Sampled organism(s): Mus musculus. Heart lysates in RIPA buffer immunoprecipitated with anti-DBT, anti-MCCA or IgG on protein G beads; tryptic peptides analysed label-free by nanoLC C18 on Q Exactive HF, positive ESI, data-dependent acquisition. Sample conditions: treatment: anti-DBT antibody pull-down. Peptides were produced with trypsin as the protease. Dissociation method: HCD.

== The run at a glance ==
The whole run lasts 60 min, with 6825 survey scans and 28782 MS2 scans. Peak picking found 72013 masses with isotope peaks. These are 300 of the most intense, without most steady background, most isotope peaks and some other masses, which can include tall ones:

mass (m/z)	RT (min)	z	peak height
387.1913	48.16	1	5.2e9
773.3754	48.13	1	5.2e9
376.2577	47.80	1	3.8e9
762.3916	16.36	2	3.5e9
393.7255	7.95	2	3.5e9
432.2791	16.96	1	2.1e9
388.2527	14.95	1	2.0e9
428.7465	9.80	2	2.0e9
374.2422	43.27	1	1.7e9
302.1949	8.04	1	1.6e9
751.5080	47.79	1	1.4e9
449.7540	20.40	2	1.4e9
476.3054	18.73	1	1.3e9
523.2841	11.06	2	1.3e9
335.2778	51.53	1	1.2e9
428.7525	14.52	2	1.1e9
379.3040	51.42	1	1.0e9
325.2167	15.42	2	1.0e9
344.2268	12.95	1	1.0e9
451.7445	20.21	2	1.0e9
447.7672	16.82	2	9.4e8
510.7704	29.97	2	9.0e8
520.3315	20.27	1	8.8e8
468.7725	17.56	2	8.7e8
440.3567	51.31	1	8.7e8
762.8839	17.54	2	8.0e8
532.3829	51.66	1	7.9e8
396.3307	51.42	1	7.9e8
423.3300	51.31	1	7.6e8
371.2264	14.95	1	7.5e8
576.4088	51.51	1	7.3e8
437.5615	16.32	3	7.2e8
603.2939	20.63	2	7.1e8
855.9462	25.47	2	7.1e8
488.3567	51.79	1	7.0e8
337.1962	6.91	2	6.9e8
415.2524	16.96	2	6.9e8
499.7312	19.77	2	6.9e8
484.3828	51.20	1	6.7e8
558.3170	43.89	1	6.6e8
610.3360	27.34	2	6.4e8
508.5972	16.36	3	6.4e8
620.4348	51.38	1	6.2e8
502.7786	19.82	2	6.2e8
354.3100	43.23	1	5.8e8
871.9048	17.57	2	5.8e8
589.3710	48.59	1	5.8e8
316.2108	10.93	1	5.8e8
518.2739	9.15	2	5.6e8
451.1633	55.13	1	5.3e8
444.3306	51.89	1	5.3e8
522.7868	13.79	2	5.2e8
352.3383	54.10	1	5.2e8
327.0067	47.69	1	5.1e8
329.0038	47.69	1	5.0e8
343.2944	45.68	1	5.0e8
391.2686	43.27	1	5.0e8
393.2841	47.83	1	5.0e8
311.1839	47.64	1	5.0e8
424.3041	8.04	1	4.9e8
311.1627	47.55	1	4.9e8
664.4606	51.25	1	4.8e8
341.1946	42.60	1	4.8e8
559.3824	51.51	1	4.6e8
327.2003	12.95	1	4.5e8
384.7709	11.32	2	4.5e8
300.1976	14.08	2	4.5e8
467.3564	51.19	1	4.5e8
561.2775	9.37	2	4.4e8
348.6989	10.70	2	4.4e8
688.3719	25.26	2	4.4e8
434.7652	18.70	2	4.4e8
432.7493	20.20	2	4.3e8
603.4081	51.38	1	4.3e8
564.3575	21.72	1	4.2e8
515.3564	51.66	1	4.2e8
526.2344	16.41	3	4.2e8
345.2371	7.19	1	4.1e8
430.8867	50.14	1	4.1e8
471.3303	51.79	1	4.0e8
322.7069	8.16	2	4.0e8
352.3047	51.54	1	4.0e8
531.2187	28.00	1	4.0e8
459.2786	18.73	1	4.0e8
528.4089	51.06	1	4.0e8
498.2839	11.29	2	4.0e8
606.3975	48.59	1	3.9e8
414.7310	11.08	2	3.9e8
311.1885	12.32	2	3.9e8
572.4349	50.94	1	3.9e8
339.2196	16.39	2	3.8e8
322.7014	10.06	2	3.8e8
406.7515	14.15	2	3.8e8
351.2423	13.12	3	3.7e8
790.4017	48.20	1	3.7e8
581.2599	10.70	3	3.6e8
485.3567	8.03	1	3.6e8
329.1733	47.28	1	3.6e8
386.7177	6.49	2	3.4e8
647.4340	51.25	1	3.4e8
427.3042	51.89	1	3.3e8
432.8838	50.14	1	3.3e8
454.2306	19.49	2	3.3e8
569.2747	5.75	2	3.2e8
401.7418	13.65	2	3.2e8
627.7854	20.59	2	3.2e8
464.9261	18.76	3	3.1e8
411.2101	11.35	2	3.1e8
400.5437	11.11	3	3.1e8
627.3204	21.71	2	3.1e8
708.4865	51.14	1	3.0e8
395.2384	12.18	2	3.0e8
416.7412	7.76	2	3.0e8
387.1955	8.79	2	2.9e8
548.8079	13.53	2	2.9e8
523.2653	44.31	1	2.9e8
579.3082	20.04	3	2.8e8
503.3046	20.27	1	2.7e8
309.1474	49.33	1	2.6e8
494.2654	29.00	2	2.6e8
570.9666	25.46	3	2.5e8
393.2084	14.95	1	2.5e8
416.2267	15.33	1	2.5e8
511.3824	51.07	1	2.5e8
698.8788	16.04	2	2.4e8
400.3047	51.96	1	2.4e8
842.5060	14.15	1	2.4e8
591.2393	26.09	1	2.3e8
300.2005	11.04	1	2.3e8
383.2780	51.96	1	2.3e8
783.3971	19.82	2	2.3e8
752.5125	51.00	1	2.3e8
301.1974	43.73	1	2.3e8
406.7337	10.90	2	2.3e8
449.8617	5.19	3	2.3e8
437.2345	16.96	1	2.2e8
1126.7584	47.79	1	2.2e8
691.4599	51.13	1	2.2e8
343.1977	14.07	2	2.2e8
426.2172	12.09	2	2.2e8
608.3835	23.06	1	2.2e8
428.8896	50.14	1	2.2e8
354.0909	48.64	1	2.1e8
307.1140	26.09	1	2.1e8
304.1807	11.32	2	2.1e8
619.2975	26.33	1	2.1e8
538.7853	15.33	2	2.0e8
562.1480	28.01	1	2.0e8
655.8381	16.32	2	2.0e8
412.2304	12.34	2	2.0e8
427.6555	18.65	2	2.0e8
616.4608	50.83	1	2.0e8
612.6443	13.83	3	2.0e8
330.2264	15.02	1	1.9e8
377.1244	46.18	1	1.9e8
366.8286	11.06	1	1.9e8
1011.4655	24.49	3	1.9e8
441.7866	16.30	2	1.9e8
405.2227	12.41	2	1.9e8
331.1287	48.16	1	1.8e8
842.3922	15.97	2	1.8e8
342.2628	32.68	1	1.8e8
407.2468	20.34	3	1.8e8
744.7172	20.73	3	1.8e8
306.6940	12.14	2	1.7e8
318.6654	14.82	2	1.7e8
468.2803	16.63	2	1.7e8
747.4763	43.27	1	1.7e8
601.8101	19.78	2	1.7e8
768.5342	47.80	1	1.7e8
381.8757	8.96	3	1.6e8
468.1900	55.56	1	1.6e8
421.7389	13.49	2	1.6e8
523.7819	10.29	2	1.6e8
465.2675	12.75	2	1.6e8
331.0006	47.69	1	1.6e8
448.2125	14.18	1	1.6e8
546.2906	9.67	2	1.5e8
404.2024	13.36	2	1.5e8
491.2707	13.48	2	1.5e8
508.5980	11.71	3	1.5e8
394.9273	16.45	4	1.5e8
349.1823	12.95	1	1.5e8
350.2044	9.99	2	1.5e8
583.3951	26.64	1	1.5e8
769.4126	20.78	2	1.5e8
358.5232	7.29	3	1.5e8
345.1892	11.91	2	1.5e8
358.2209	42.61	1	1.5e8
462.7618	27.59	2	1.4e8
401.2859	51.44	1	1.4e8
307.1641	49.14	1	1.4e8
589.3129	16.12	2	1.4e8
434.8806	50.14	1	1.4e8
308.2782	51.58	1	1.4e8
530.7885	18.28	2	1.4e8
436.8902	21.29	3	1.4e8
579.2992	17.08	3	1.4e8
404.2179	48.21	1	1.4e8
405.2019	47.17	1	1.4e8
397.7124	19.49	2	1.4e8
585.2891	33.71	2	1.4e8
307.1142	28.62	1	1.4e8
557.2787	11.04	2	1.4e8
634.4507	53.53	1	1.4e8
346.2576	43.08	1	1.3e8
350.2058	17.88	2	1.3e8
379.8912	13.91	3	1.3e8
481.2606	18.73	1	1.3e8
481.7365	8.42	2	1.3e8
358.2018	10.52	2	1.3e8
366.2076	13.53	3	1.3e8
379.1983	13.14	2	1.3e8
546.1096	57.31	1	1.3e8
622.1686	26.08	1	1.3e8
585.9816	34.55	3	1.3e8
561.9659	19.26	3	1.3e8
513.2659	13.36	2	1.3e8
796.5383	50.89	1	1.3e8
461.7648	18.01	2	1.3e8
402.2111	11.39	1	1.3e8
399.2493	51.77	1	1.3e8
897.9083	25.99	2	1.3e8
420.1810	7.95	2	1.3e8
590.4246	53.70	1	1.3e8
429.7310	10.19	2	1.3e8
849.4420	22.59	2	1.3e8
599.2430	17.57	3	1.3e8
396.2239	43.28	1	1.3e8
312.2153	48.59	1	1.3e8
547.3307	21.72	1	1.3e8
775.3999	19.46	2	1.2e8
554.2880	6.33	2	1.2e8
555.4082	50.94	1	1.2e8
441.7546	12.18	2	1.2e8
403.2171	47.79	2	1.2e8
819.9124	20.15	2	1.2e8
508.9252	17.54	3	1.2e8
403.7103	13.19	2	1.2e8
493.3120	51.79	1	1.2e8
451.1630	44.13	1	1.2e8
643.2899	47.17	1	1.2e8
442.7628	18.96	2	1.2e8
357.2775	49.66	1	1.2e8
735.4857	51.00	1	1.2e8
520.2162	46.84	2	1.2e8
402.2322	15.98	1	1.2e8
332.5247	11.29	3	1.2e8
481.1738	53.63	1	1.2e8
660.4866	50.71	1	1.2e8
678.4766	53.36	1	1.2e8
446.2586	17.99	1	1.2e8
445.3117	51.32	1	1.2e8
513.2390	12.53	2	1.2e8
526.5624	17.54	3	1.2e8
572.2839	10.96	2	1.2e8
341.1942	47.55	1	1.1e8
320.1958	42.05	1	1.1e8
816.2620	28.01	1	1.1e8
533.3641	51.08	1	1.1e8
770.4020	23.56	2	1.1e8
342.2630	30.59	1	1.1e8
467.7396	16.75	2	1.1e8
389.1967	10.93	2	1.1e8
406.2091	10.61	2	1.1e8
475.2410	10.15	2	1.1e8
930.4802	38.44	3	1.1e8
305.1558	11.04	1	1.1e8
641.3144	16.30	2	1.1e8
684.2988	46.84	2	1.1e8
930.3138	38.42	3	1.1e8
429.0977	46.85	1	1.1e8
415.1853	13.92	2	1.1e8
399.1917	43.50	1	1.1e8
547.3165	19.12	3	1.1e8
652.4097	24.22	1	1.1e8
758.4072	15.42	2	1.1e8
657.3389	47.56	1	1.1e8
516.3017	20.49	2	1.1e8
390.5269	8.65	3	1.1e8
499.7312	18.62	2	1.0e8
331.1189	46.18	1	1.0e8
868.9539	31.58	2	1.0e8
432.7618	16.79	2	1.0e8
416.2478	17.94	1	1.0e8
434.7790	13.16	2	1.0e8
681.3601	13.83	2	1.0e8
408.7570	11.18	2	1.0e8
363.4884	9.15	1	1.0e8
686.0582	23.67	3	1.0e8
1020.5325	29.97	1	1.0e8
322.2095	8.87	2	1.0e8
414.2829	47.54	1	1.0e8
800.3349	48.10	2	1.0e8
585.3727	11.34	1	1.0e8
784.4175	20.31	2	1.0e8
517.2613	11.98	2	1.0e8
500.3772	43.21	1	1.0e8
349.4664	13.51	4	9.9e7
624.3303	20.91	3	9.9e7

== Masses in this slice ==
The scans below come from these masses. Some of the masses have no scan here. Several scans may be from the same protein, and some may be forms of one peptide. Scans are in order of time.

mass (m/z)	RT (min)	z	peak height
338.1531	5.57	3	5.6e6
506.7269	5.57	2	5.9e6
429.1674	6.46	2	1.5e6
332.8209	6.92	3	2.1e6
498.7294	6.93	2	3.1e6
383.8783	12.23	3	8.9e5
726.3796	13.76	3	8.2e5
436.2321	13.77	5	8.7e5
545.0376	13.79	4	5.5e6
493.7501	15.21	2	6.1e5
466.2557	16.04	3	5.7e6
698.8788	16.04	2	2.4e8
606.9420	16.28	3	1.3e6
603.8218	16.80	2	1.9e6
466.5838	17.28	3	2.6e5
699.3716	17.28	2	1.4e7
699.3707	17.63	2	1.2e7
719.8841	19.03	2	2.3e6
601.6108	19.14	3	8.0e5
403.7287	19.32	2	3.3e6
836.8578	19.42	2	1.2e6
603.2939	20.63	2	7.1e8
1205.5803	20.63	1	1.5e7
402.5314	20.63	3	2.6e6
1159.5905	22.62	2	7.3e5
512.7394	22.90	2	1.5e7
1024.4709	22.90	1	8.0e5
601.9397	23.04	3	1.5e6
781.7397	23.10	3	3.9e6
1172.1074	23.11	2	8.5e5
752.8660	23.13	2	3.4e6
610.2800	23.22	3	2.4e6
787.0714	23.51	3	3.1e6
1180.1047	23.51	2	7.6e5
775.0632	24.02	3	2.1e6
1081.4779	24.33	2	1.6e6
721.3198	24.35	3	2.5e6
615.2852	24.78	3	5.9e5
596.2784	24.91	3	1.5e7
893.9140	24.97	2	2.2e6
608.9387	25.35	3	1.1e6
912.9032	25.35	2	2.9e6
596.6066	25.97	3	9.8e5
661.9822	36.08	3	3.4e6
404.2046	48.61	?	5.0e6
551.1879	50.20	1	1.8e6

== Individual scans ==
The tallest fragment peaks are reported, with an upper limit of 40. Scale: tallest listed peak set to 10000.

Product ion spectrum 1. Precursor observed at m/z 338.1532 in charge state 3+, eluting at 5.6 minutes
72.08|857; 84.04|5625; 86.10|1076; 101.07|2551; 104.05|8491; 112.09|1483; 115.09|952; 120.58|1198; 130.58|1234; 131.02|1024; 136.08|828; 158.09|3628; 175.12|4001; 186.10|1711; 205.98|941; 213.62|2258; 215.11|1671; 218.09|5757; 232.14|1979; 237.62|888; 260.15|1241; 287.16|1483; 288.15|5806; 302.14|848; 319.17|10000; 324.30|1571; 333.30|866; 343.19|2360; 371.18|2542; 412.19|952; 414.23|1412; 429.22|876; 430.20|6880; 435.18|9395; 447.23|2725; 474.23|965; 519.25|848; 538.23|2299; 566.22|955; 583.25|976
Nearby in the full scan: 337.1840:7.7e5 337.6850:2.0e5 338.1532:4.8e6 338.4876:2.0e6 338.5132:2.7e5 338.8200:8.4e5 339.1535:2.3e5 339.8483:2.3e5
Putative IDs: {"RMM(ox)MQSGR": "good", "RM(ox)MMQSGR": "speculative"}
From: ADP/ATP translocase 1 (Slc25a4, P48962) (or a close relative)
Fragment ions under the best match: imm(Q-NH3) (84.04), imm(Q) (101.07), imm(M) (104.05), imm(R-NH3) (112.09), y1-NH3 (158.09), y1 (175.12), y2-NH3 (215.11), b3²⁺ (218.09), y2 (232.14), a2 (260.15), b2 (288.15), y3-NH3 (302.14), y3 (319.17), b3-CH4SO (371.18), y4-H2O (429.22), y4-NH3 (430.20), b3 (435.18), y4 (447.23), a4 (538.23), b4 (566.22)

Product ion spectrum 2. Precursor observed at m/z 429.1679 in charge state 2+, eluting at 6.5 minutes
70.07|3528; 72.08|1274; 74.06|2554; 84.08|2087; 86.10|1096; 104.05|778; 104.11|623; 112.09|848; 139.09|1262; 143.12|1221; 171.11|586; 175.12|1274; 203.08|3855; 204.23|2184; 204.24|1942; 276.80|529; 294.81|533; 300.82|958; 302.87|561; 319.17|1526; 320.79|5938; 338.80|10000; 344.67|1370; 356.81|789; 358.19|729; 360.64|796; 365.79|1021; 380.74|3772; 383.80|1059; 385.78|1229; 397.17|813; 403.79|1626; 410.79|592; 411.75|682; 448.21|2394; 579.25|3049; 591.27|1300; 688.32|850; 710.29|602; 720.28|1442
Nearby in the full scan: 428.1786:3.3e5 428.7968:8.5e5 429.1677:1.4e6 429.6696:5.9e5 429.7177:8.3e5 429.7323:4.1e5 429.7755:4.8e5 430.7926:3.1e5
Putative IDs: {"M(ox)MMQ(deam)SGR": "good"}
From: ADP/ATP translocase 1 (Slc25a4, P48962) (or a close relative)
Fragment ions: imm(M) (104.05), imm(R-NH3) (112.09), y1 (175.12), y3 (319.17), precursor-CH4SO²⁺ (397.17), y4 (448.21), y5 (579.25), y6 (710.29)

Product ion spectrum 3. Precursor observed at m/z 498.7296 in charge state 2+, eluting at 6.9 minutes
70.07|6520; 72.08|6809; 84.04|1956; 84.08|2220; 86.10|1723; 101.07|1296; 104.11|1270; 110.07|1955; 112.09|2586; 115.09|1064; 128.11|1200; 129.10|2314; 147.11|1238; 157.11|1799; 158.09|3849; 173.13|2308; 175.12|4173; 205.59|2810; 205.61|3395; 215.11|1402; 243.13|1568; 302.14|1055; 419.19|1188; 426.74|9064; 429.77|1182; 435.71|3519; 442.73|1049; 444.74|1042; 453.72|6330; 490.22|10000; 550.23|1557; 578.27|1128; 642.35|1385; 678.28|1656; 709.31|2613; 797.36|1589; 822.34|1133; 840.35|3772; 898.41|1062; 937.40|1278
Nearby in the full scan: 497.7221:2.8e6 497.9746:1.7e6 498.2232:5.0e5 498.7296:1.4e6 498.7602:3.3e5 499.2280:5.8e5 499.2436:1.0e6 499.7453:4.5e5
Compared with scan 1, the neutral mass is about 15.99 Da lighter. Shared peaks include that scan's y1. Shifted by that mass: that scan's b3 to 419.19, b4 to 550.23.
Putative IDs: {"RMMMQSGR": "firm"}
From: ADP/ATP translocase 1 (Slc25a4, P48962) (or a close relative)
Fragment ions: imm(Q-NH3) (84.04), imm(Q) (101.07), imm(R-NH3) (112.09), y1-H2O (157.11), y1-NH3 (158.09), y1 (175.12), y2-NH3 (215.11), y3-NH3 (302.14), b3 (419.19), precursor-NH3²⁺ (490.22), b4 (550.23), y5 (578.27), b5 (678.28), y6 (709.31), b7 (822.34), y7 (840.35)

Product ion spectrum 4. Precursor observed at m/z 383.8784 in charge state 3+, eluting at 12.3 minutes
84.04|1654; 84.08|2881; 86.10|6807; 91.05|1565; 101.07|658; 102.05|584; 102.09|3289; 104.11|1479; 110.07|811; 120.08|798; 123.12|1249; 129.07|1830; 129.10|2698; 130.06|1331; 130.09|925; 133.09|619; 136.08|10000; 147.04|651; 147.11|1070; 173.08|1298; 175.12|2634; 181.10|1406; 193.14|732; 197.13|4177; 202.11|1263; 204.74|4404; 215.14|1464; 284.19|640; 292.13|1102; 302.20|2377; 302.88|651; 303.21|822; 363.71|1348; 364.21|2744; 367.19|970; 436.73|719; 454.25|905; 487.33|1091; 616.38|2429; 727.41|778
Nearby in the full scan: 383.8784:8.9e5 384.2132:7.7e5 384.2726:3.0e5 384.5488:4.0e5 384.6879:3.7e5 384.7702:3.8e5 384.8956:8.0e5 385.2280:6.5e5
Putative IDs: {"EIYQEALKR": "firm"}
From: Tetratricopeptide repeat protein 19, mitochondrial (Ttc19, Q8CC21)
Fragment ions: imm(E-H2O) (84.04), imm(K-NH3) (84.08), imm(L/I) (86.10), imm(Q) (101.07), a1 (102.05), imm(Y) (136.08), y1 (175.12), a2 (215.14), int(YQ) (292.13), y2 (303.21), y6-H2O²⁺ (363.71), y6-NH3²⁺ (364.21), y7²⁺ (454.25), y4 (487.33), y5 (616.38), y6-NH3 (727.41)

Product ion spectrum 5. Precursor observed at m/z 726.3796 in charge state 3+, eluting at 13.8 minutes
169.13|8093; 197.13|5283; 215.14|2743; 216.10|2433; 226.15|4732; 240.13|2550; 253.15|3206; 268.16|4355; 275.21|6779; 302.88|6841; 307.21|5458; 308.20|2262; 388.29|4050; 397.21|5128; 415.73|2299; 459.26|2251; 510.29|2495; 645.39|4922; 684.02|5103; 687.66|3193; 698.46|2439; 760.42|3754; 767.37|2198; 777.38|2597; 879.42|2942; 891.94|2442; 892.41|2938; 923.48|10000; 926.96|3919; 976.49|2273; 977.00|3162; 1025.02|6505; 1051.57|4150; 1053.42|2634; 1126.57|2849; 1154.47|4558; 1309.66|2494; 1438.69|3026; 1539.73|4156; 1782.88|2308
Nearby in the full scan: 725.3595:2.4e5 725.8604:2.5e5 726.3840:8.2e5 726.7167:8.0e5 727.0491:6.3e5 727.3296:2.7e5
Putative IDs: {"KPVAELTEEEKYDQELKK": "firm"}
From: Small ribosomal subunit protein uS7m (Mrps7, Q80X85)
Fragment ions: int(PV-CO) (169.13), int(PV) (197.13), int(LT) (215.14), b2 (226.15), int(PVA) (268.16), y2 (275.21), b3-H2O (307.21), b3-NH3 (308.20), y3 (388.29), int(PVAE) (397.21), int(PVAEL) (510.29), y5 (645.39), y6 (760.42), y7 (923.48), y15²⁺ (926.96), y16²⁺ (976.49), y16²⁺ 13C (977.00), y17²⁺ (1025.02), y8 (1051.57), b10 (1126.57), y10 (1309.66), y11 (1438.69), y12 (1539.73)

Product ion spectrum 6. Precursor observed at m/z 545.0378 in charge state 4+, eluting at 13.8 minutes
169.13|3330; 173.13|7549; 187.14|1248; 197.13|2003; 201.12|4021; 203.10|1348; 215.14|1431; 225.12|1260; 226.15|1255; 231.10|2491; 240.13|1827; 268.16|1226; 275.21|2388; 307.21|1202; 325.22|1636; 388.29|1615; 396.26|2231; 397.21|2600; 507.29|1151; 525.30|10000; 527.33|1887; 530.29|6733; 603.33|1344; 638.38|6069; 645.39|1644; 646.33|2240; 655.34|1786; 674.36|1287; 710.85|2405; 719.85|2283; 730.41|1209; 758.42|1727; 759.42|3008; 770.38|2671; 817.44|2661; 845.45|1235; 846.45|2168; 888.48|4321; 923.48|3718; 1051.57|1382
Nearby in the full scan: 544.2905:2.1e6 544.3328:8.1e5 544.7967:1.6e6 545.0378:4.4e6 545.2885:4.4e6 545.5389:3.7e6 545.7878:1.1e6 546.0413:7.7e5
The same neutral mass as scan 5, at another charge and at about the same time. Recurring here: scan 5's b2, y2, y3, y5, y7 and y8.
Putative IDs: {"KPVAELTEEEKYDQELKK": "firm"}
From: Small ribosomal subunit protein uS7m (Mrps7, Q80X85)
Fragment ions: int(PV-CO) (169.13), int(LT-CO) (187.14), int(PV) (197.13), int(TE-CO) (203.10), int(LT) (215.14), b2 (226.15), int(TE) (231.10), int(PVA) (268.16), y2 (275.21), b3-H2O (307.21), b3 (325.22), y3 (388.29), b4 (396.26), int(PVAE) (397.21), b5-H2O (507.29), b5 (525.30), b6 (638.38), y5 (645.39), y10-H2O²⁺ (646.33), y10²⁺ (655.34), y11-H2O²⁺ (710.85), y11²⁺ (719.85), y12²⁺ (770.38), y7 (923.48), y8 (1051.57)

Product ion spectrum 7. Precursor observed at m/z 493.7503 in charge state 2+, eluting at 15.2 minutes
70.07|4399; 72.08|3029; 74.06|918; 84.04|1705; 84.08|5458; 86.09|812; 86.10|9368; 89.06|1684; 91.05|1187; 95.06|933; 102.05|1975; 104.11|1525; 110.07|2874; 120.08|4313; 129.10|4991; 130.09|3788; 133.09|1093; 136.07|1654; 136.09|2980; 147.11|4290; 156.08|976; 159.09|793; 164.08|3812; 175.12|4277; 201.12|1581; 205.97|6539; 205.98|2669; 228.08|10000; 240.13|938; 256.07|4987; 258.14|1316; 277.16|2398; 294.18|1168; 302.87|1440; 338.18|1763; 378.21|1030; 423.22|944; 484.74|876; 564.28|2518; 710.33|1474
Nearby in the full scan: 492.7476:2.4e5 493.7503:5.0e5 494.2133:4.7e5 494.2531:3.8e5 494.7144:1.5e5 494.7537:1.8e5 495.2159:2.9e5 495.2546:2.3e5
Putative IDs: {"(+26)-HLTGEFEK": "good"}
From: GTP-binding nuclear protein Ran (Ran, P62827) (or a close relative)
Fragment ions: imm(T) (74.06), imm(E-H2O) (84.04), imm(K-NH3) (84.08), imm(L/I) (86.10), imm(E) (102.05), imm(H) (110.07), imm(F) (120.08), y1-H2O (129.10), y1-NH3 (130.09), a1 (136.09), y1 (147.11), b1 (164.08), y2-H2O (258.14), b2 (277.16), b3 (378.21), y3 (423.22), precursor-H2O²⁺ (484.74), b5 (564.28), y6 (710.33)

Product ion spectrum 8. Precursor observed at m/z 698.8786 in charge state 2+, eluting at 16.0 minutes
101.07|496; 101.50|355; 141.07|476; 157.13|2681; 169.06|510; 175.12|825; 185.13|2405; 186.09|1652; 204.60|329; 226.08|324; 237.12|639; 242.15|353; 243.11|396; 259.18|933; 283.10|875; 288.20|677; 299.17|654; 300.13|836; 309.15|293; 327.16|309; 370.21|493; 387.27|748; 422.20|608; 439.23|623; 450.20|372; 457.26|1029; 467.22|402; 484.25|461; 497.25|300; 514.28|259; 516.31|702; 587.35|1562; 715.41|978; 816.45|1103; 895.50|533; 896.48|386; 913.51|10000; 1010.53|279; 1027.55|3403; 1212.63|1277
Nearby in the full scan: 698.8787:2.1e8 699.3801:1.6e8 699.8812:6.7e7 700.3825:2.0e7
Putative IDs: {"ALGQNPTQAEVLR": "firm"}
From: Myosin light chain 3 (Myl3, P09542)
Fragment ions: imm(Q) (101.07), a2 (157.13), y1 (175.12), b2 (185.13), int(GQ) (186.09), b3 (242.15), int(QN) (243.11), y2 (288.20), int(LGQ) (299.17), int(GQN) (300.13), int(PTQ-H2O) (309.15), int(PTQ) (327.16), b4 (370.21), y3 (387.27), y8²⁺ (457.26), b5-NH3 (467.22), b5 (484.25), y9²⁺ (514.28), y4 (516.31), y5 (587.35), y6 (715.41), y7 (816.45), y8-H2O (895.50), y8-NH3 (896.48), y8 (913.51), y9-NH3 (1010.53), y9 (1027.55), y11 (1212.63)

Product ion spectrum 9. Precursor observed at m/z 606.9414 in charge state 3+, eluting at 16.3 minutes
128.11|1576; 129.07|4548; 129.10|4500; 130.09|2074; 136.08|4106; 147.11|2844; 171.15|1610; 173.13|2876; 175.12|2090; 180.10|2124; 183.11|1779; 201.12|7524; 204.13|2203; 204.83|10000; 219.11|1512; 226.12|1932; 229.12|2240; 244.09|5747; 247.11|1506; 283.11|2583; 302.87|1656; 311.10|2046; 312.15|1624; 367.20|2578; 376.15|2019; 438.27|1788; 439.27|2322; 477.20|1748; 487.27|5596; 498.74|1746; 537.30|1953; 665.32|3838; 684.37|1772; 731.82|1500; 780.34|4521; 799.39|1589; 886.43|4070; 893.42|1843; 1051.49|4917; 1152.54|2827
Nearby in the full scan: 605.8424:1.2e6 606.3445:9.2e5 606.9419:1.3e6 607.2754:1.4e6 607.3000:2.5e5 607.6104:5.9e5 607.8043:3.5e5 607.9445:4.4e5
Putative IDs: {"GADIM(ox)YTGTLDC(cam)W(ox)RK": "fair"}
From: ADP/ATP translocase 1 (Slc25a4, P48962), if the peptide is right
Fragment ions: b2 (129.07), y1-H2O (129.10), y1-NH3 (130.09), imm(Y) (136.08), y1 (147.11), b3 (244.09), int(DIM(ox)) (376.15), y3-H2O (487.27), y4 (665.32), y11²⁺ (731.82), y5 (780.34), y6 (893.42), y8 (1051.49), y9 (1152.54)

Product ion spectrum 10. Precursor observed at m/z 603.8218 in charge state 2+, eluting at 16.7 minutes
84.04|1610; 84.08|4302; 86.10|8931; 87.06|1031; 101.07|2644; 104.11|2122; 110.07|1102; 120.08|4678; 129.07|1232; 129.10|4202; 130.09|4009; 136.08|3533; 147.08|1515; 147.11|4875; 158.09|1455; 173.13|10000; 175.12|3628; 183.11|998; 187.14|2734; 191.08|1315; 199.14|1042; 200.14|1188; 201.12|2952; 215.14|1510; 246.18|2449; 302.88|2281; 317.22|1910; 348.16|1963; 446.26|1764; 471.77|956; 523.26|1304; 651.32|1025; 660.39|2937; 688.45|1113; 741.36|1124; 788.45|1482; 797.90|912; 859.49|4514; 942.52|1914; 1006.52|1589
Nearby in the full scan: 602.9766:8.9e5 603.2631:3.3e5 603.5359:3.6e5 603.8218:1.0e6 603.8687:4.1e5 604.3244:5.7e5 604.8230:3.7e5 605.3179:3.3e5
Putative IDs: {"SLM(ox)AQTLEAVK": "firm"}
From: Small ribosomal subunit protein uS7m (Mrps7, Q80X85)
Fragment ions: imm(E-H2O) (84.04), imm(K-NH3) (84.08), imm(L/I) (86.10), imm(Q) (101.07), y1-H2O (129.10), y1-NH3 (130.09), y1 (147.11), a2 (173.13), b2-H2O (183.11), int(TL-CO) (187.14), b2 (201.12), int(TL) (215.14), y2 (246.18), y3 (317.22), b3 (348.16), y4 (446.26), y6 (660.39), y7 (788.45), y8 (859.49), y9-CH4SO (942.52), y9 (1006.52)

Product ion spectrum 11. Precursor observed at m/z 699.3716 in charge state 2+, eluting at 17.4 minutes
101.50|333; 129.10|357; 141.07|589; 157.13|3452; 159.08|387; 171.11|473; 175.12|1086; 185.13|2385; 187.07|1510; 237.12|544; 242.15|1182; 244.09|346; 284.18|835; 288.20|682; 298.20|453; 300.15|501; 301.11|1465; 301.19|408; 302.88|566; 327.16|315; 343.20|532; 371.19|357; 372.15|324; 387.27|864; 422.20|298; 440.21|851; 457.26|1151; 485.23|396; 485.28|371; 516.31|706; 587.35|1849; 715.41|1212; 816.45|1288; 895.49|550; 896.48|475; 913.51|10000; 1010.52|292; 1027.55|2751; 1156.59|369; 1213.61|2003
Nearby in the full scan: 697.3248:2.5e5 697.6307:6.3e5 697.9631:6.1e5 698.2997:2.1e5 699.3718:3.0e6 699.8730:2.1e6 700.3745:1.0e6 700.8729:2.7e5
Relative to scan 8, the neutral mass is about 0.99 Da heavier. The peaks in common include scan 8's y3, y4, y5, y6, y7, y8, y8²⁺ and y9. Moved by the same mass: that scan's b4 to 371.19, b5 to 485.23, y11 to 1213.61.
Putative IDs: {"ALGQ(deam)NPTQAEVLR": "firm"}
From: Myosin light chain 3 (Myl3, P09542)
Fragment ions: a2 (157.13), int(GQ(deam)-CO) (159.08), int(LG) (171.11), y1 (175.12), b2 (185.13), int(GQ(deam)) (187.07), b3 (242.15), int(Q(deam)N) (244.09), y2 (288.20), int(LGQ(deam)) (300.15), int(GQ(deam)N) (301.11), int(PTQ) (327.16), a4 (343.20), b4 (371.19), y3 (387.27), y8²⁺ (457.26), b5 (485.23), y4 (516.31), y5 (587.35), y6 (715.41), y7 (816.45), y8-H2O (895.49), y8-NH3 (896.48), y8 (913.51), y9-NH3 (1010.52), y9 (1027.55), y10 (1156.59), y11 (1213.61)

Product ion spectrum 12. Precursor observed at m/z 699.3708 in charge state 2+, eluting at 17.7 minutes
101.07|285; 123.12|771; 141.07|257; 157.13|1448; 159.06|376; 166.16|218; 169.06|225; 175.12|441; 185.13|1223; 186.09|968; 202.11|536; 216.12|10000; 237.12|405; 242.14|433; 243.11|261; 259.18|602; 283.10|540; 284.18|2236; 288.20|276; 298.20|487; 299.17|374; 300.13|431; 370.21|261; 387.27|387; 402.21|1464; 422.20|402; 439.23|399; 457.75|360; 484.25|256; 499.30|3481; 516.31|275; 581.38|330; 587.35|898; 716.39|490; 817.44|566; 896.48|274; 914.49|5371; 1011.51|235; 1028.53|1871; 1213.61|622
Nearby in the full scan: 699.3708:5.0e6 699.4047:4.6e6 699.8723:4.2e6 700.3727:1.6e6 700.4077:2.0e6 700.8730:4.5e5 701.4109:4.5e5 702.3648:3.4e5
The same precursor as scan 11 and at about the same time. A modification may sit on another residue here, which would move the fragments between the two sites. Shared peaks include scan 11's b2, y1, y2, y3, y4, y5 and y11.
Putative IDs: {"ALGQNPTQ(deam)AEVLR": "firm"}
From: Myosin light chain 3 (Myl3, P09542)
Fragment ions: imm(Q) (101.07), a2 (157.13), y1 (175.12), b2 (185.13), y2 (288.20), int(LGQ) (299.17), int(GQN) (300.13), b4 (370.21), y3 (387.27), y8²⁺ (457.75), b5 (484.25), y4 (516.31), y5 (587.35), y6 (716.39), y7 (817.44), y8-H2O (896.48), y8 (914.49), y9-NH3 (1011.51), y9 (1028.53), y11 (1213.61)

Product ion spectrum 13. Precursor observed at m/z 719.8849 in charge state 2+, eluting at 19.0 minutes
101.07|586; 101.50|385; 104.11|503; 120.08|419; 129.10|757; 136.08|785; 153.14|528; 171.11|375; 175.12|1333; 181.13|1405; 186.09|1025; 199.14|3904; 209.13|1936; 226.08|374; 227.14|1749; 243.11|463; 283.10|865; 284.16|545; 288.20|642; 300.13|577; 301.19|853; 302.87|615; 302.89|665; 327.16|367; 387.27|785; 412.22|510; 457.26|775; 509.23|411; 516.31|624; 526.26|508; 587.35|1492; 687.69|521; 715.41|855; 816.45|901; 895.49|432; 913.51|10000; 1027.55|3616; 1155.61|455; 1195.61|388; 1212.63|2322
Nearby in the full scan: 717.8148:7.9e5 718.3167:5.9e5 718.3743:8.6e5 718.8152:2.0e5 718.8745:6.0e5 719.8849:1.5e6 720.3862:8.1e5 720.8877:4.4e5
Compared with scan 8, this peptide measures about 42.01 Da heavier. Shared peaks include scan 8's y4, y5, y6, y7, y8, y8²⁺, y9 and y11. Moved by the same mass: that scan's b2 to 227.14, b3 to 284.16, b4 to 412.22, b5 to 526.26.
Putative IDs: {"(ac)-ALGQNPTQAEVLR": "fair"}
From: Myosin light chain 3 (Myl3, P09542), if the peptide is right
Fragment ions: imm(Q) (101.07), int(LG) (171.11), y1 (175.12), int(GQ) (186.09), a2 (199.14), b2-H2O (209.13), b2 (227.14), int(QN) (243.11), b3 (284.16), y2 (288.20), int(GQN) (300.13), int(PTQ) (327.16), y3 (387.27), b4 (412.22), y8²⁺ (457.26), b5-NH3 (509.23), y4 (516.31), b5 (526.26), y5 (587.35), y6 (715.41), y7 (816.45), y8-H2O (895.49), y8 (913.51), y9 (1027.55), y10 (1155.61), y11-NH3 (1195.61), y11 (1212.63)

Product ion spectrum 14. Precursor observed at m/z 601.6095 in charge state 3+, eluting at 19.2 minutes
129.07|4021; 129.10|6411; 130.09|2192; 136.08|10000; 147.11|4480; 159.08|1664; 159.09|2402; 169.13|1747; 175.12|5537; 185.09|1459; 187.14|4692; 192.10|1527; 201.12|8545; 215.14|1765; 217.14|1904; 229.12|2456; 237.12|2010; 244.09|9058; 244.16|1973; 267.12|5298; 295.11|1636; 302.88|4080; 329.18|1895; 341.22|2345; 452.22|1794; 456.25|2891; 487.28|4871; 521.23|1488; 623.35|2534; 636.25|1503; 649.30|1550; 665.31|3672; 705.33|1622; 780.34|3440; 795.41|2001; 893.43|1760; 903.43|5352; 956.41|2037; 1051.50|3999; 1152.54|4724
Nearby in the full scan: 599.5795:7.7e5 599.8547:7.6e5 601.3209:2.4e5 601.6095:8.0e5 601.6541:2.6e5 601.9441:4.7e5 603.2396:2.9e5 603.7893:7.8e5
Putative IDs: {"GADIMYTGTLDC(cam)W(ox)RK": "fair"}
From: ADP/ATP translocase 1 (Slc25a4, P48962), if the peptide is right
Fragment ions: b2 (129.07), y1-H2O (129.10), y1-NH3 (130.09), imm(Y) (136.08), y1 (147.11), imm(W) (159.09), b3 (244.09), y3-H2O (487.28), y10-H2O²⁺ (649.30), y4 (665.31), y5 (780.34), y6 (893.43), y8 (1051.50), y9 (1152.54)

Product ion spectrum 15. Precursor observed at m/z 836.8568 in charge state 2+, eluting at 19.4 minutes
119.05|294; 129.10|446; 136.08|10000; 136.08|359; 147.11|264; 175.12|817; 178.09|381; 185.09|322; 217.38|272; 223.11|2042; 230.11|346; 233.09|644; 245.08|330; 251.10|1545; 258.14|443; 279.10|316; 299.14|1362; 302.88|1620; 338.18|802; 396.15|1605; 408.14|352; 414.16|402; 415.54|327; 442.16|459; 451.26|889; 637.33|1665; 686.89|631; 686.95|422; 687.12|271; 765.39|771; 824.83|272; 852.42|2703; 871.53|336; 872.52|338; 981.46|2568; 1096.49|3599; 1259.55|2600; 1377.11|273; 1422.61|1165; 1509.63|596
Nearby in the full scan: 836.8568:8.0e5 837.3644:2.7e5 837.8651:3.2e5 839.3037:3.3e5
Putative IDs: {"YSYYDESQGEIYR": "firm"}
From: Protein MEMO1 (Memo1, Q91VH6)
Fragment ions: imm(Y) (136.08), y1 (175.12), a2 (223.11), b2-H2O (233.09), int(DE) (245.08), b2 (251.10), int(YD) (279.10), y2 (338.18), b3-H2O (396.15), int(YDE) (408.14), b3 (414.16), int(YYD) (442.16), y3 (451.26), y5 (637.33), y6 (765.39), y7 (852.42), y8 (981.46), y9 (1096.49), y10 (1259.55), y11 (1422.61), y12 (1509.63)

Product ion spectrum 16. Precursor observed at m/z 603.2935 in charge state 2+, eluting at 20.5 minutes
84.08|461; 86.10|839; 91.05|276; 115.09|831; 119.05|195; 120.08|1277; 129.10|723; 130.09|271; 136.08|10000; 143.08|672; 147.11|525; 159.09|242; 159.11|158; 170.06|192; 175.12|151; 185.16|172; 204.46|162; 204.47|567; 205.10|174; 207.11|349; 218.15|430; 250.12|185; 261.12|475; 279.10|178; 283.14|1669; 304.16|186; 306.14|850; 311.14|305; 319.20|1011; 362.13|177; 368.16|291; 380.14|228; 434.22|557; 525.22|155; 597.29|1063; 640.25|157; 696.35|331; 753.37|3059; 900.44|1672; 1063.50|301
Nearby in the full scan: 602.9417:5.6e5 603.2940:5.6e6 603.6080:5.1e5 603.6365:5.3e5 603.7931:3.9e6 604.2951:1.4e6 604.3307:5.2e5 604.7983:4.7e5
Putative IDs: {"AAYFGVYDTAK": "firm"}
From: ADP/ATP translocase 1 (Slc25a4, P48962)
Fragment ions: imm(K-NH3) (84.08), a2 (115.09), imm(F) (120.08), y1-H2O (129.10), y1-NH3 (130.09), imm(Y) (136.08), b2 (143.08), y1 (147.11), int(FG) (205.10), y2 (218.15), int(YD) (279.10), int(YF-CO) (283.14), int(FGV) (304.16), b3 (306.14), int(YF) (311.14), y3 (319.20), int(YDT-H2O) (362.13), int(YFG) (368.16), int(YDT) (380.14), y4 (434.22), y5 (597.29), y6 (696.35), y7 (753.37), y8 (900.44), y9 (1063.50)

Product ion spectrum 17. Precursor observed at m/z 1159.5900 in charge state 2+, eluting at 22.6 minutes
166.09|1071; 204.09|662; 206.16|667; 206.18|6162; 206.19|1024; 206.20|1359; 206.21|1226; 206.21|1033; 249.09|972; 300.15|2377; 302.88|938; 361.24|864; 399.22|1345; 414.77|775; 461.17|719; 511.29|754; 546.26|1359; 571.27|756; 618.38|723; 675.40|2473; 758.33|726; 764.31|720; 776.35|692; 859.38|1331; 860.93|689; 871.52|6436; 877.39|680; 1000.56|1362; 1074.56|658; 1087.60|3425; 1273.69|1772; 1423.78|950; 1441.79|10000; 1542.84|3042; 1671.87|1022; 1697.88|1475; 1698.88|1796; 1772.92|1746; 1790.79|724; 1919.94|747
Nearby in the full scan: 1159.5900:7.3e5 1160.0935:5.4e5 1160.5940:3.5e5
Putative IDs: {"ADIVM(ox)TQ(deam)TPASVSEPVGGTVTIK": "firm"}
Fragment ions: int(M(ox)T) (249.09), b3 (300.15), y3 (361.24), b4 (399.22), int(PVGGTV) (511.29), b5 (546.26), int(PASVSE) (571.27), y6 (618.38), y7 (675.40), b7-H2O (758.33), b7 (776.35), b8-H2O (859.38), y9 (871.52), b8 (877.39), y10 (1000.56), y11 (1087.60), y13 (1273.69), y15-H2O (1423.78), y15 (1441.79), y16 (1542.84), y17 (1671.87), y18 (1772.92), y19 (1919.94)

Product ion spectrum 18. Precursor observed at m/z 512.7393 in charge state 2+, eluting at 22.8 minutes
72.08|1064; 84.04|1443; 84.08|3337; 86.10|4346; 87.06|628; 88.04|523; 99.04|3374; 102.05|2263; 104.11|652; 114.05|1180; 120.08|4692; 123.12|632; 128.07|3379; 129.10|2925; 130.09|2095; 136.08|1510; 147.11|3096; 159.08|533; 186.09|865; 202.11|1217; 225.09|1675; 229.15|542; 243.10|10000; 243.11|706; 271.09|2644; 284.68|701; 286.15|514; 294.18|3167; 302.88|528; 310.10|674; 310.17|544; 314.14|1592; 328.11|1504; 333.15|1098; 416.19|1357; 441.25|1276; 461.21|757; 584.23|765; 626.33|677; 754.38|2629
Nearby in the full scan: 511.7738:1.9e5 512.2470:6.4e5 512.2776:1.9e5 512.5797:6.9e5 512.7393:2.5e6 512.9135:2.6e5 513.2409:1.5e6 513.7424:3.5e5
Putative IDs: {"(+26)-DEGANAFFK": "good"}
From: ADP/ATP translocase 1 (Slc25a4, P48962)
Fragment ions: imm(E-H2O) (84.04), imm(K-NH3) (84.08), imm(N) (87.06), imm(D) (88.04), imm(E) (102.05), a1 (114.05), imm(F) (120.08), y1-H2O (129.10), y1-NH3 (130.09), y1 (147.11), int(AN) (186.09), a2 (243.10), int(GAN) (243.11), b2 (271.09), y2 (294.18), b3-H2O (310.10), int(GANA) (314.14), b3 (328.11), int(NAF) (333.15), y3 (441.25), b6 (584.23), y5 (626.33), y7 (754.38)

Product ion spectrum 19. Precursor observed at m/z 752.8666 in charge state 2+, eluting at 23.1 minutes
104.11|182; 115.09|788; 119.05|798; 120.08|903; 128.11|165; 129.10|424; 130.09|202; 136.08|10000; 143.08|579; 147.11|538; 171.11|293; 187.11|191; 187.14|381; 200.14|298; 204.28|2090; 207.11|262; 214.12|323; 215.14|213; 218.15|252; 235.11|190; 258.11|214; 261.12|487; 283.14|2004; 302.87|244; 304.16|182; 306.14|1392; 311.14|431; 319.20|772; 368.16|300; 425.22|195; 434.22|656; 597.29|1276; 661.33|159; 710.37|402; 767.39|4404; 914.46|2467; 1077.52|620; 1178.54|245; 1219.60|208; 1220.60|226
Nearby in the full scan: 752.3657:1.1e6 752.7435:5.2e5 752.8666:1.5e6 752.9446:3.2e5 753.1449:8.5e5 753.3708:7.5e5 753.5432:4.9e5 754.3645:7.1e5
Putative IDs: unidentified

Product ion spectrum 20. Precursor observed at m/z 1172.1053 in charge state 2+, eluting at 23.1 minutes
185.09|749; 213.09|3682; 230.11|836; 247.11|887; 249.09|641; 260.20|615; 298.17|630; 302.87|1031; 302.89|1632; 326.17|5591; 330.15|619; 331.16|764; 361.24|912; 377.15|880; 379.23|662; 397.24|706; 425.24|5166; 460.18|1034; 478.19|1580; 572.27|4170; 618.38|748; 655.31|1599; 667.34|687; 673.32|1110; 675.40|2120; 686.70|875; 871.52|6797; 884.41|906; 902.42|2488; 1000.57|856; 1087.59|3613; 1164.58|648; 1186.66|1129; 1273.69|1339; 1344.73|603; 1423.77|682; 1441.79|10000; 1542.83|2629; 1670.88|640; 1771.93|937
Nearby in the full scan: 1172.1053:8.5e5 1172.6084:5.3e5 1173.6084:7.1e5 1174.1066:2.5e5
Compared with scan 17, this peptide measures about 25.03 Da heavier. The peaks in common include scan 17's y6, y7, y9, y10, y11, y13, y15 and y16. Shifted by that mass: scan 17's b8 to 902.42.
Putative IDs: {"(ac)-ADIVMTQTPASVSEPVGGTVTIK": "firm"}
Fragment ions: int(TQ) (230.11), y2 (260.20), int(EPV) (326.17), int(TQT) (331.16), y3 (361.24), b5 (572.27), y6 (618.38), b6-H2O (655.31), b6 (673.32), y7 (675.40), y9 (871.52), b8-H2O (884.41), b8 (902.42), y10 (1000.57), y11 (1087.59), y12 (1186.66), y13 (1273.69), y14 (1344.73), y15-H2O (1423.77), y15 (1441.79), y16 (1542.83), y17 (1670.88), y18 (1771.93)

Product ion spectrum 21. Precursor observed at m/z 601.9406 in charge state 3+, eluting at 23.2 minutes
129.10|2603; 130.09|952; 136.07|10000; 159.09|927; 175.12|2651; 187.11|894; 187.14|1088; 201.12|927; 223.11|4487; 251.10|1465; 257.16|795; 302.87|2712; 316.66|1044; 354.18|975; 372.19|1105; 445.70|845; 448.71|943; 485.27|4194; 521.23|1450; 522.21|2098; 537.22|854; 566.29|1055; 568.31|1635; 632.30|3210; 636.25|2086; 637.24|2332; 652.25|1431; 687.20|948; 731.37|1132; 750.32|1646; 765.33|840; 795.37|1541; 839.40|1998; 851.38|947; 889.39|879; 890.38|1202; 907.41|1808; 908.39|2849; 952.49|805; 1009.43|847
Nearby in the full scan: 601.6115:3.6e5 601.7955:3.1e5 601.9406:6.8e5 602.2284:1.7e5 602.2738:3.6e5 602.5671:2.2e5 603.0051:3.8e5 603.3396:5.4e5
Putative IDs: no confident match

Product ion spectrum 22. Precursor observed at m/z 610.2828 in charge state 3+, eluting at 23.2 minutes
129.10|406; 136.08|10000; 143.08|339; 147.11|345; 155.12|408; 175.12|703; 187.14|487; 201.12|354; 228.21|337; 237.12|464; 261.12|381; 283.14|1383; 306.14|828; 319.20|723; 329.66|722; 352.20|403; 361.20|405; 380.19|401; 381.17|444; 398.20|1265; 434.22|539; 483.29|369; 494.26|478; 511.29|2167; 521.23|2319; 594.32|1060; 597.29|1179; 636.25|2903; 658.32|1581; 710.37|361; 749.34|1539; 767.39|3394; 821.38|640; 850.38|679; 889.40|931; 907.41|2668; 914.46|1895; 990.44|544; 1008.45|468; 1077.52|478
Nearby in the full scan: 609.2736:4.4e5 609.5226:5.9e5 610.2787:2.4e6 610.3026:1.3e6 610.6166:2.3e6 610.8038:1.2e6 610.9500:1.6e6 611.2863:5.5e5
Putative IDs: {"(+26)-KGADIM(ox)YTGTLDC(cam)WR": "good"}
From: ADP/ATP translocase 1 (Slc25a4, P48962)
Fragment ions: imm(Y) (136.08), b1 (155.12), y1 (175.12), b6²⁺ (329.66), y2 (361.20), b4-H2O (380.19), b4-NH3 (381.17), b4 (398.20), a5 (483.29), b5-NH3 (494.26), b5 (511.29), y3 (521.23), b6-CH4SO (594.32), y4 (636.25), b6 (658.32), y5 (749.34), b7 (821.38), y6 (850.38), y7-H2O (889.40), y7 (907.41), y8-H2O (990.44), y8 (1008.45)

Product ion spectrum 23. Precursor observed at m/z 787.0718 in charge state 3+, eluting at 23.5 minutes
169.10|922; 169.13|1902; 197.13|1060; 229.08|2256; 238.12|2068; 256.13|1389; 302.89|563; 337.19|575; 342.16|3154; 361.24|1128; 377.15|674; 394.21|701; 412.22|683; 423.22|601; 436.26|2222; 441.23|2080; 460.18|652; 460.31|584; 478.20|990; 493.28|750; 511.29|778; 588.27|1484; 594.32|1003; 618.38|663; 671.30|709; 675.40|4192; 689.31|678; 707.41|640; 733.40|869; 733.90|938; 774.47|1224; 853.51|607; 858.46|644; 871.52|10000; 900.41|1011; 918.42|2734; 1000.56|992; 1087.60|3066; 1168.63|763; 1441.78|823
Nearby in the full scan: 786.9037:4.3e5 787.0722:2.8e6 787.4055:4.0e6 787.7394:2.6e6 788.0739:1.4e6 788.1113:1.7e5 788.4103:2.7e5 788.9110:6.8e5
Against scan 20, the neutral mass is about 16.00 Da heavier. The peaks in common include scan 20's y3, y6, y7, y9, y10, y11 and y15. Shifted by that mass: that scan's b5 to 588.27, b6 to 689.31, b8 to 918.42.
Putative IDs: {"(ac)-ADIVM(ox)TQTPASVSEPVGGTVTIK": "firm"}
Fragment ions: int(PA) (169.10), int(PV-CO) (169.13), int(PV) (197.13), b2 (229.08), int(PAS-H2O) (238.12), int(PAS) (256.13), b3 (342.16), y3 (361.24), int(M(ox)TQ) (377.15), int(PVGGT) (412.22), b4-H2O (423.22), y9²⁺ (436.26), b4 (441.23), y4 (460.31), int(M(ox)TQT) (478.20), int(PVGGTV) (511.29), b5 (588.27), y6 (618.38), b6-H2O (671.30), y7 (675.40), b6 (689.31), y8 (774.47), y9-H2O (853.51), y9 (871.52), b8-H2O (900.41), b8 (918.42), y10 (1000.56), y11 (1087.60), y15 (1441.78)

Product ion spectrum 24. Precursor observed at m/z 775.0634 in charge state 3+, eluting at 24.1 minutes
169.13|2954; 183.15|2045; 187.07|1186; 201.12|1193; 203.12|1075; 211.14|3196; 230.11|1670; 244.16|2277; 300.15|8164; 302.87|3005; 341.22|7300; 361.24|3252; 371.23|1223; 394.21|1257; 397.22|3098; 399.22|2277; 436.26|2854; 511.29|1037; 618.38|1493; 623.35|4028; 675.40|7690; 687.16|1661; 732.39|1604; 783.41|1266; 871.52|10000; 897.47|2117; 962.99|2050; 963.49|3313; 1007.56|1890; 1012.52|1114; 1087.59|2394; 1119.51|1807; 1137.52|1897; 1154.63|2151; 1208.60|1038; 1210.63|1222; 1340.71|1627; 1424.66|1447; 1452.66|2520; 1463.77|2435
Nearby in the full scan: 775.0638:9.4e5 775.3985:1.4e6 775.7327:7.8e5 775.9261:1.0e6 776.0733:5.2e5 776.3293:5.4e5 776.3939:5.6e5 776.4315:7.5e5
Putative IDs: no reliable match

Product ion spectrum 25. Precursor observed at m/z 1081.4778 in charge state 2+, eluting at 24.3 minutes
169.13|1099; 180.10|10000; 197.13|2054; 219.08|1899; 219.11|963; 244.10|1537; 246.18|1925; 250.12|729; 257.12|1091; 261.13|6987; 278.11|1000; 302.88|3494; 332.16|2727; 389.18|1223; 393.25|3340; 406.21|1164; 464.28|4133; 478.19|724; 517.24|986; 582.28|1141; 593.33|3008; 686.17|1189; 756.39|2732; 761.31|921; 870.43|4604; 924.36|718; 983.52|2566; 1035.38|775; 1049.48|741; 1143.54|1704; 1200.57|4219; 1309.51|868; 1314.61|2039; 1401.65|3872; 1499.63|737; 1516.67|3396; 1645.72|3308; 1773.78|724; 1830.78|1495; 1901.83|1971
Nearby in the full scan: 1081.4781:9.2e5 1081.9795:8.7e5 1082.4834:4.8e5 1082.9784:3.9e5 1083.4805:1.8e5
Putative IDs: {"LM(ox)AGQEDSNGC(cam)INYEAFVK": "firm"}
From: Myosin light chain 3 (Myl3, P09542)
Fragment ions: b2-CH4SO (197.13), int(M(ox)A) (219.08), int(AF) (219.11), y2 (246.18), int(NY-CO) (250.12), int(AGQ) (257.12), b2 (261.13), int(NY) (278.11), b3 (332.16), b4 (389.18), y3 (393.25), y4 (464.28), int(NYEA) (478.19), b5 (517.24), b6-CH4SO (582.28), y5 (593.33), y6 (756.39), b7 (761.31), y7 (870.43), y8 (983.52), precursor-CH4SO²⁺ (1049.48), y9 (1143.54), y10 (1200.57), y11 (1314.61), y12 (1401.65), y13-NH3 (1499.63), y13 (1516.67), y14 (1645.72), y15 (1773.78), y16 (1830.78), y17 (1901.83)

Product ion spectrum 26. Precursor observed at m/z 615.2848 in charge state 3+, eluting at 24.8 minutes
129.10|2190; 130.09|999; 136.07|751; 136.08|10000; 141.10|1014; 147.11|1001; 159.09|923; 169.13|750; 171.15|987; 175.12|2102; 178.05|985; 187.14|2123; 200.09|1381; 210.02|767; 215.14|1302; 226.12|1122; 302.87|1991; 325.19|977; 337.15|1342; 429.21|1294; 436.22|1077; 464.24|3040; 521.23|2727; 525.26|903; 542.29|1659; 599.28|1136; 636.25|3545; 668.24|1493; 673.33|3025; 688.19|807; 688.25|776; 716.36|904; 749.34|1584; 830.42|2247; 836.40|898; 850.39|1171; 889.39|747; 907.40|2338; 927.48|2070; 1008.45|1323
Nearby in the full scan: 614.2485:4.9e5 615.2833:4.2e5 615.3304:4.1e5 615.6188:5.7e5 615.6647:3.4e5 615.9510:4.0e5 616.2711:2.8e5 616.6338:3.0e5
Relative to scan 22, the neutral mass is about 15.01 Da heavier. The peaks in common include that scan's y1, y3, y4, y5, y6, y7 and y8. Moved by the same mass: scan 22's b6 to 673.33, b7 to 836.40.
Putative IDs: {"K(cam)GADIMYTGTLDC(cam)WR": "tentative", "KGAD(cam)IMYTGTLDC(cam)WR": "speculative"}
From: ADP/ATP translocase 1 (Slc25a4, P48962), if the peptide is right
Fragment ions under the best match: imm(Y) (136.08), imm(W) (159.09), y1 (175.12), int(TL-CO) (187.14), int(TL) (215.14), b2-NH3 (226.12), b4 (429.21), y3 (521.23), b5-NH3 (525.26), b5 (542.29), y4 (636.25), b6 (673.33), y5 (749.34), b7 (836.40), y6 (850.39), y7-H2O (889.39), y7 (907.40), y8 (1008.45)

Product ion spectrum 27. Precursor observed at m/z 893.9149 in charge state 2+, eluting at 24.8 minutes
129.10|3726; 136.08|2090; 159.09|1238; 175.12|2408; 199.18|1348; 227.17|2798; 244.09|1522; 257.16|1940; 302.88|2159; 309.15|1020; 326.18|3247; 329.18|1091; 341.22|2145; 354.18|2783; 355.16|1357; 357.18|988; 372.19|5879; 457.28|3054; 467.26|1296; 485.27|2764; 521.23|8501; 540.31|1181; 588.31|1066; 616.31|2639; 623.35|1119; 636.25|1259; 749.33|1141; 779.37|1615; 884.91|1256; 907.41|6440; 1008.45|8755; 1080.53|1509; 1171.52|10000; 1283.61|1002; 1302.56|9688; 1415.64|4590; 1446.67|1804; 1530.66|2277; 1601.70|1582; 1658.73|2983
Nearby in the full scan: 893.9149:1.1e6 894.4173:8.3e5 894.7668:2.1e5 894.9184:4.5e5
Compared with scan 22, the neutral mass is about 42.01 Da lighter. The peaks in common include scan 22's y1, y3, y4, y5, y7 and y8. Shifted by that mass: that scan's b6 to 616.31, b7 to 779.37.
Putative IDs: {"KGADIMYTGTLDC(cam)WR": "firm"}
From: ADP/ATP translocase 1 (Slc25a4, P48962)
Fragment ions: imm(Y) (136.08), imm(W) (159.09), y1 (175.12), int(GAD) (244.09), b3 (257.16), b4-H2O (354.18), b4-NH3 (355.16), int(GADI) (357.18), b4 (372.19), a5 (457.28), b5-H2O (467.26), b5 (485.27), y3 (521.23), a6 (588.31), b6 (616.31), y4 (636.25), y5 (749.33), b7 (779.37), precursor-H2O²⁺ (884.91), y7 (907.41), y8 (1008.45), y9 (1171.52), y10 (1302.56), y11 (1415.64), y12 (1530.66), y13 (1601.70), y14 (1658.73)

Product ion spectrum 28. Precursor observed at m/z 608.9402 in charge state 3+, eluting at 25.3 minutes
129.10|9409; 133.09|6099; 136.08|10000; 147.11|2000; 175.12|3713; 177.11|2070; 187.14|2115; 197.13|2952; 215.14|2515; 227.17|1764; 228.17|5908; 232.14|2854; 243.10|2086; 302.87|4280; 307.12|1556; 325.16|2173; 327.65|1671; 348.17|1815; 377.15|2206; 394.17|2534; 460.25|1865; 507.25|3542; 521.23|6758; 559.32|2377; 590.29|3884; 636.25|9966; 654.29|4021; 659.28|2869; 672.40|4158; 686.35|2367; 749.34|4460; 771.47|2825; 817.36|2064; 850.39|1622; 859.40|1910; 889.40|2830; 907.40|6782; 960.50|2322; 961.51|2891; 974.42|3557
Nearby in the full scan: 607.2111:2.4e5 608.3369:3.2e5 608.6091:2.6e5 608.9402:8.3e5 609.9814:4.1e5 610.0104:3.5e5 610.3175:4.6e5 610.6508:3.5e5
Relative to scan 22, this peptide measures about 4.03 Da lighter. Shared peaks include scan 22's y1, y3, y4, y5, y6 and y7. Moved by the same mass, divided by the ion's charge: scan 22's b4 to 394.17, b5 to 507.25, b6 to 654.29, b6²⁺ to 327.65, b7 to 817.36.
Putative IDs: {"KGADIM(ox)YTGTLDC(cam)WR, carrying a sodium ion in place of a proton (+21.982 Da) at an undetermined site": "good"}
From: ADP/ATP translocase 1 (Slc25a4, P48962)
Fragment ions: imm(Y) (136.08), y1 (175.12), int(TL-CO) (187.14), int(TL-H2O) (197.13), int(TL) (215.14), b6²⁺ (327.65), b4-NH3 (377.15), b4 (394.17), b5 (507.25), y3 (521.23), b6-CH4SO (590.29), y4 (636.25), b6 (654.29), y5 (749.34), b7 (817.36), y6 (850.39), y7-H2O (889.40), y7 (907.40)

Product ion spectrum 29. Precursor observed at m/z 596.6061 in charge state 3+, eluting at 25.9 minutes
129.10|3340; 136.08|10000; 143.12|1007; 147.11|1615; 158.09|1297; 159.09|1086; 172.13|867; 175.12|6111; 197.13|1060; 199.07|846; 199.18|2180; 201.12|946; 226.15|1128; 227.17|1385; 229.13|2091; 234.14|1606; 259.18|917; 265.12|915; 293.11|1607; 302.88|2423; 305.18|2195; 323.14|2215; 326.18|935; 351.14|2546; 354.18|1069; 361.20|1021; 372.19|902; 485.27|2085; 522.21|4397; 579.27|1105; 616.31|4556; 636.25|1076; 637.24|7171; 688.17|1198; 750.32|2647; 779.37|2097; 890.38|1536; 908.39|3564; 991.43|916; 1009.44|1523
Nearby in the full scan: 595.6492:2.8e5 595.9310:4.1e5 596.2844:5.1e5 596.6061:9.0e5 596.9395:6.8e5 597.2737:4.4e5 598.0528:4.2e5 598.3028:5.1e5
Putative IDs: unidentified

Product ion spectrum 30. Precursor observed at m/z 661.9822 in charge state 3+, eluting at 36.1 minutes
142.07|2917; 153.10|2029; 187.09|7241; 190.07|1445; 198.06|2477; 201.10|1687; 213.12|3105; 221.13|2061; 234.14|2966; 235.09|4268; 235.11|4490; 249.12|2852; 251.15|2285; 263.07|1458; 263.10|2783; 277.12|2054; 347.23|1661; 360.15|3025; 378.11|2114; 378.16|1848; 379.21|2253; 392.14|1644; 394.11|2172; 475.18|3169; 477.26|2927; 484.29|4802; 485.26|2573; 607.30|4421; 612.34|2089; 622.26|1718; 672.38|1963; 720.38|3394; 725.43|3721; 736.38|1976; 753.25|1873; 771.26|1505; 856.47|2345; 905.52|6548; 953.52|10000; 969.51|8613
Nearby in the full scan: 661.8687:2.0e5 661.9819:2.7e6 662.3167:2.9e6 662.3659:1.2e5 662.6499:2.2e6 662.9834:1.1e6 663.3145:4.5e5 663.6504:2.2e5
Putative IDs: {"M(ox)MDFETFLPMLQHISK": "fair", "MM(ox)DFETFLPMLQHISK": "speculative"}
From: Myosin light chain 3 (Myl3, P09542)
Fragment ions under the best match: y2 (234.14), y3 (347.23), int(FET-H2O) (360.15), int(FET) (378.16), int(LQH) (379.21), int(DFE) (392.14), b3 (394.11), y8²⁺ (477.26), y4 (484.29), int(PMLQH) (607.30), y5 (612.34), int(PMLQHI) (720.38), y6 (725.43), b6-H2O (753.25), b6 (771.26), y7 (856.47), y8 (953.52)

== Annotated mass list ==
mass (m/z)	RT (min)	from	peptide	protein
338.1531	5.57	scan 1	RMM(ox)MQSGR (site uncertain)	Slc25a4 (or a close relative)
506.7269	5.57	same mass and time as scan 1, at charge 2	RMM(ox)MQSGR (site uncertain)	Slc25a4 (or a close relative)
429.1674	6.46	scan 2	M(ox)MMQ(deam)SGR	Slc25a4 (or a close relative)
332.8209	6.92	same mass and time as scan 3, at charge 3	RMMMQSGR	Slc25a4 (or a close relative)
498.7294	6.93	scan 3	RMMMQSGR	Slc25a4 (or a close relative)
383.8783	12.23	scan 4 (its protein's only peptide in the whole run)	EIYQEALKR	Ttc19 (rests on one peptide)
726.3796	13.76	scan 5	KPVAELTEEEKYDQELKK	Mrps7
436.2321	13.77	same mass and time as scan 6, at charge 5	KPVAELTEEEKYDQELKK	Mrps7
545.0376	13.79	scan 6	KPVAELTEEEKYDQELKK	Mrps7
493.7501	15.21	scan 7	(+26)-HLTGEFEK	Ran (or a close relative)
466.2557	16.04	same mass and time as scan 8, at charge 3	ALGQNPTQAEVLR	Myl3
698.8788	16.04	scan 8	ALGQNPTQAEVLR	Myl3
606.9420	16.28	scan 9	GADIM(ox)YTGTLDC(cam)W(ox)RK (uncertain)	Slc25a4, if the peptide is right
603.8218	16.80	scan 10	SLM(ox)AQTLEAVK	Mrps7
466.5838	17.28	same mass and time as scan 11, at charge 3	ALGQ(deam)NPTQAEVLR	Myl3
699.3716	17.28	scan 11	ALGQ(deam)NPTQAEVLR	Myl3
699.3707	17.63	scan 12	ALGQNPTQ(deam)AEVLR	Myl3
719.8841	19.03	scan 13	(ac)-ALGQNPTQAEVLR (uncertain)	Myl3, if the peptide is right
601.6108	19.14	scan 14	GADIMYTGTLDC(cam)W(ox)RK (uncertain)	Slc25a4, if the peptide is right
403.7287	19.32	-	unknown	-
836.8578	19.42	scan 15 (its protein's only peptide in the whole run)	YSYYDESQGEIYR	Memo1 (rests on one peptide)
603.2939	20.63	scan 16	AAYFGVYDTAK	Slc25a4
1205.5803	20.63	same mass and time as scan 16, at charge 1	AAYFGVYDTAK	Slc25a4
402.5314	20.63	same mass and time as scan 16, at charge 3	AAYFGVYDTAK	Slc25a4
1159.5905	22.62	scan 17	ADIVM(ox)TQ(deam)TPASVSEPVGGTVTIK	-
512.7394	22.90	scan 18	(+26)-DEGANAFFK	Slc25a4
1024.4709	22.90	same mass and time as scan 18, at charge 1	(+26)-DEGANAFFK	Slc25a4
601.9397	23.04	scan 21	unknown	-
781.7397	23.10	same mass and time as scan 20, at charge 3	(ac)-ADIVMTQTPASVSEPVGGTVTIK	-
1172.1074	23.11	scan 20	(ac)-ADIVMTQTPASVSEPVGGTVTIK	-
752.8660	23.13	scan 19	unknown	-
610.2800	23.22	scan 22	(+26)-KGADIM(ox)YTGTLDC(cam)WR	Slc25a4
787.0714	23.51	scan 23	(ac)-ADIVM(ox)TQTPASVSEPVGGTVTIK	-
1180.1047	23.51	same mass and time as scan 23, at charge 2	(ac)-ADIVM(ox)TQTPASVSEPVGGTVTIK	-
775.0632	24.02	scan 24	unknown	-
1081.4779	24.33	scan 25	LM(ox)AGQEDSNGC(cam)INYEAFVK	Myl3
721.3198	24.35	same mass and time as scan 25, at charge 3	LM(ox)AGQEDSNGC(cam)INYEAFVK	Myl3
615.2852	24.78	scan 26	K(cam)GADIMYTGTLDC(cam)WR (uncertain)	Slc25a4, if the peptide is right
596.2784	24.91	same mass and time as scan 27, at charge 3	KGADIMYTGTLDC(cam)WR	Slc25a4
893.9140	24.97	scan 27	KGADIMYTGTLDC(cam)WR	Slc25a4
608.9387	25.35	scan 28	KGADIM(ox)YTGTLDC(cam)WR + a sodium ion in place of a proton (+21.982 Da) (site open)	Slc25a4
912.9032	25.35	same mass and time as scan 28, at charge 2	KGADIM(ox)YTGTLDC(cam)WR with a sodium ion in place of a proton (+21.982 Da); the site is not settled	Slc25a4
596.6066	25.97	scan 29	unknown	-
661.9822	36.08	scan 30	M(ox)MDFETFLPMLQHISK (site uncertain)	Myl3
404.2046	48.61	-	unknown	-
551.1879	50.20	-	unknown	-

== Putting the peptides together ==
- Scans 1, 2, 3, 16, 18, 22, 27 and 28: 5 peptides of ADP/ATP translocase 1 (Slc25a4, P48962). These scans cover residues 189-199, 237-259 and 264-272 of its 298 residues. 2 of the peptides could also come from a close relative. Scans 9, 14 and 26 may belong here too.
- Scans 5, 6 and 10: 2 peptides of Small ribosomal subunit protein uS7m (Mrps7, Q80X85). These scans cover residues 53-70 and 109-119 of its 242 residues.
- Scans 8, 11, 12, 25 and 30: 3 peptides of Myosin light chain 3 (Myl3, P09542). These scans cover residues 91-103, 117-132 and 181-199 of its 204 residues. Scan 13 may belong here too.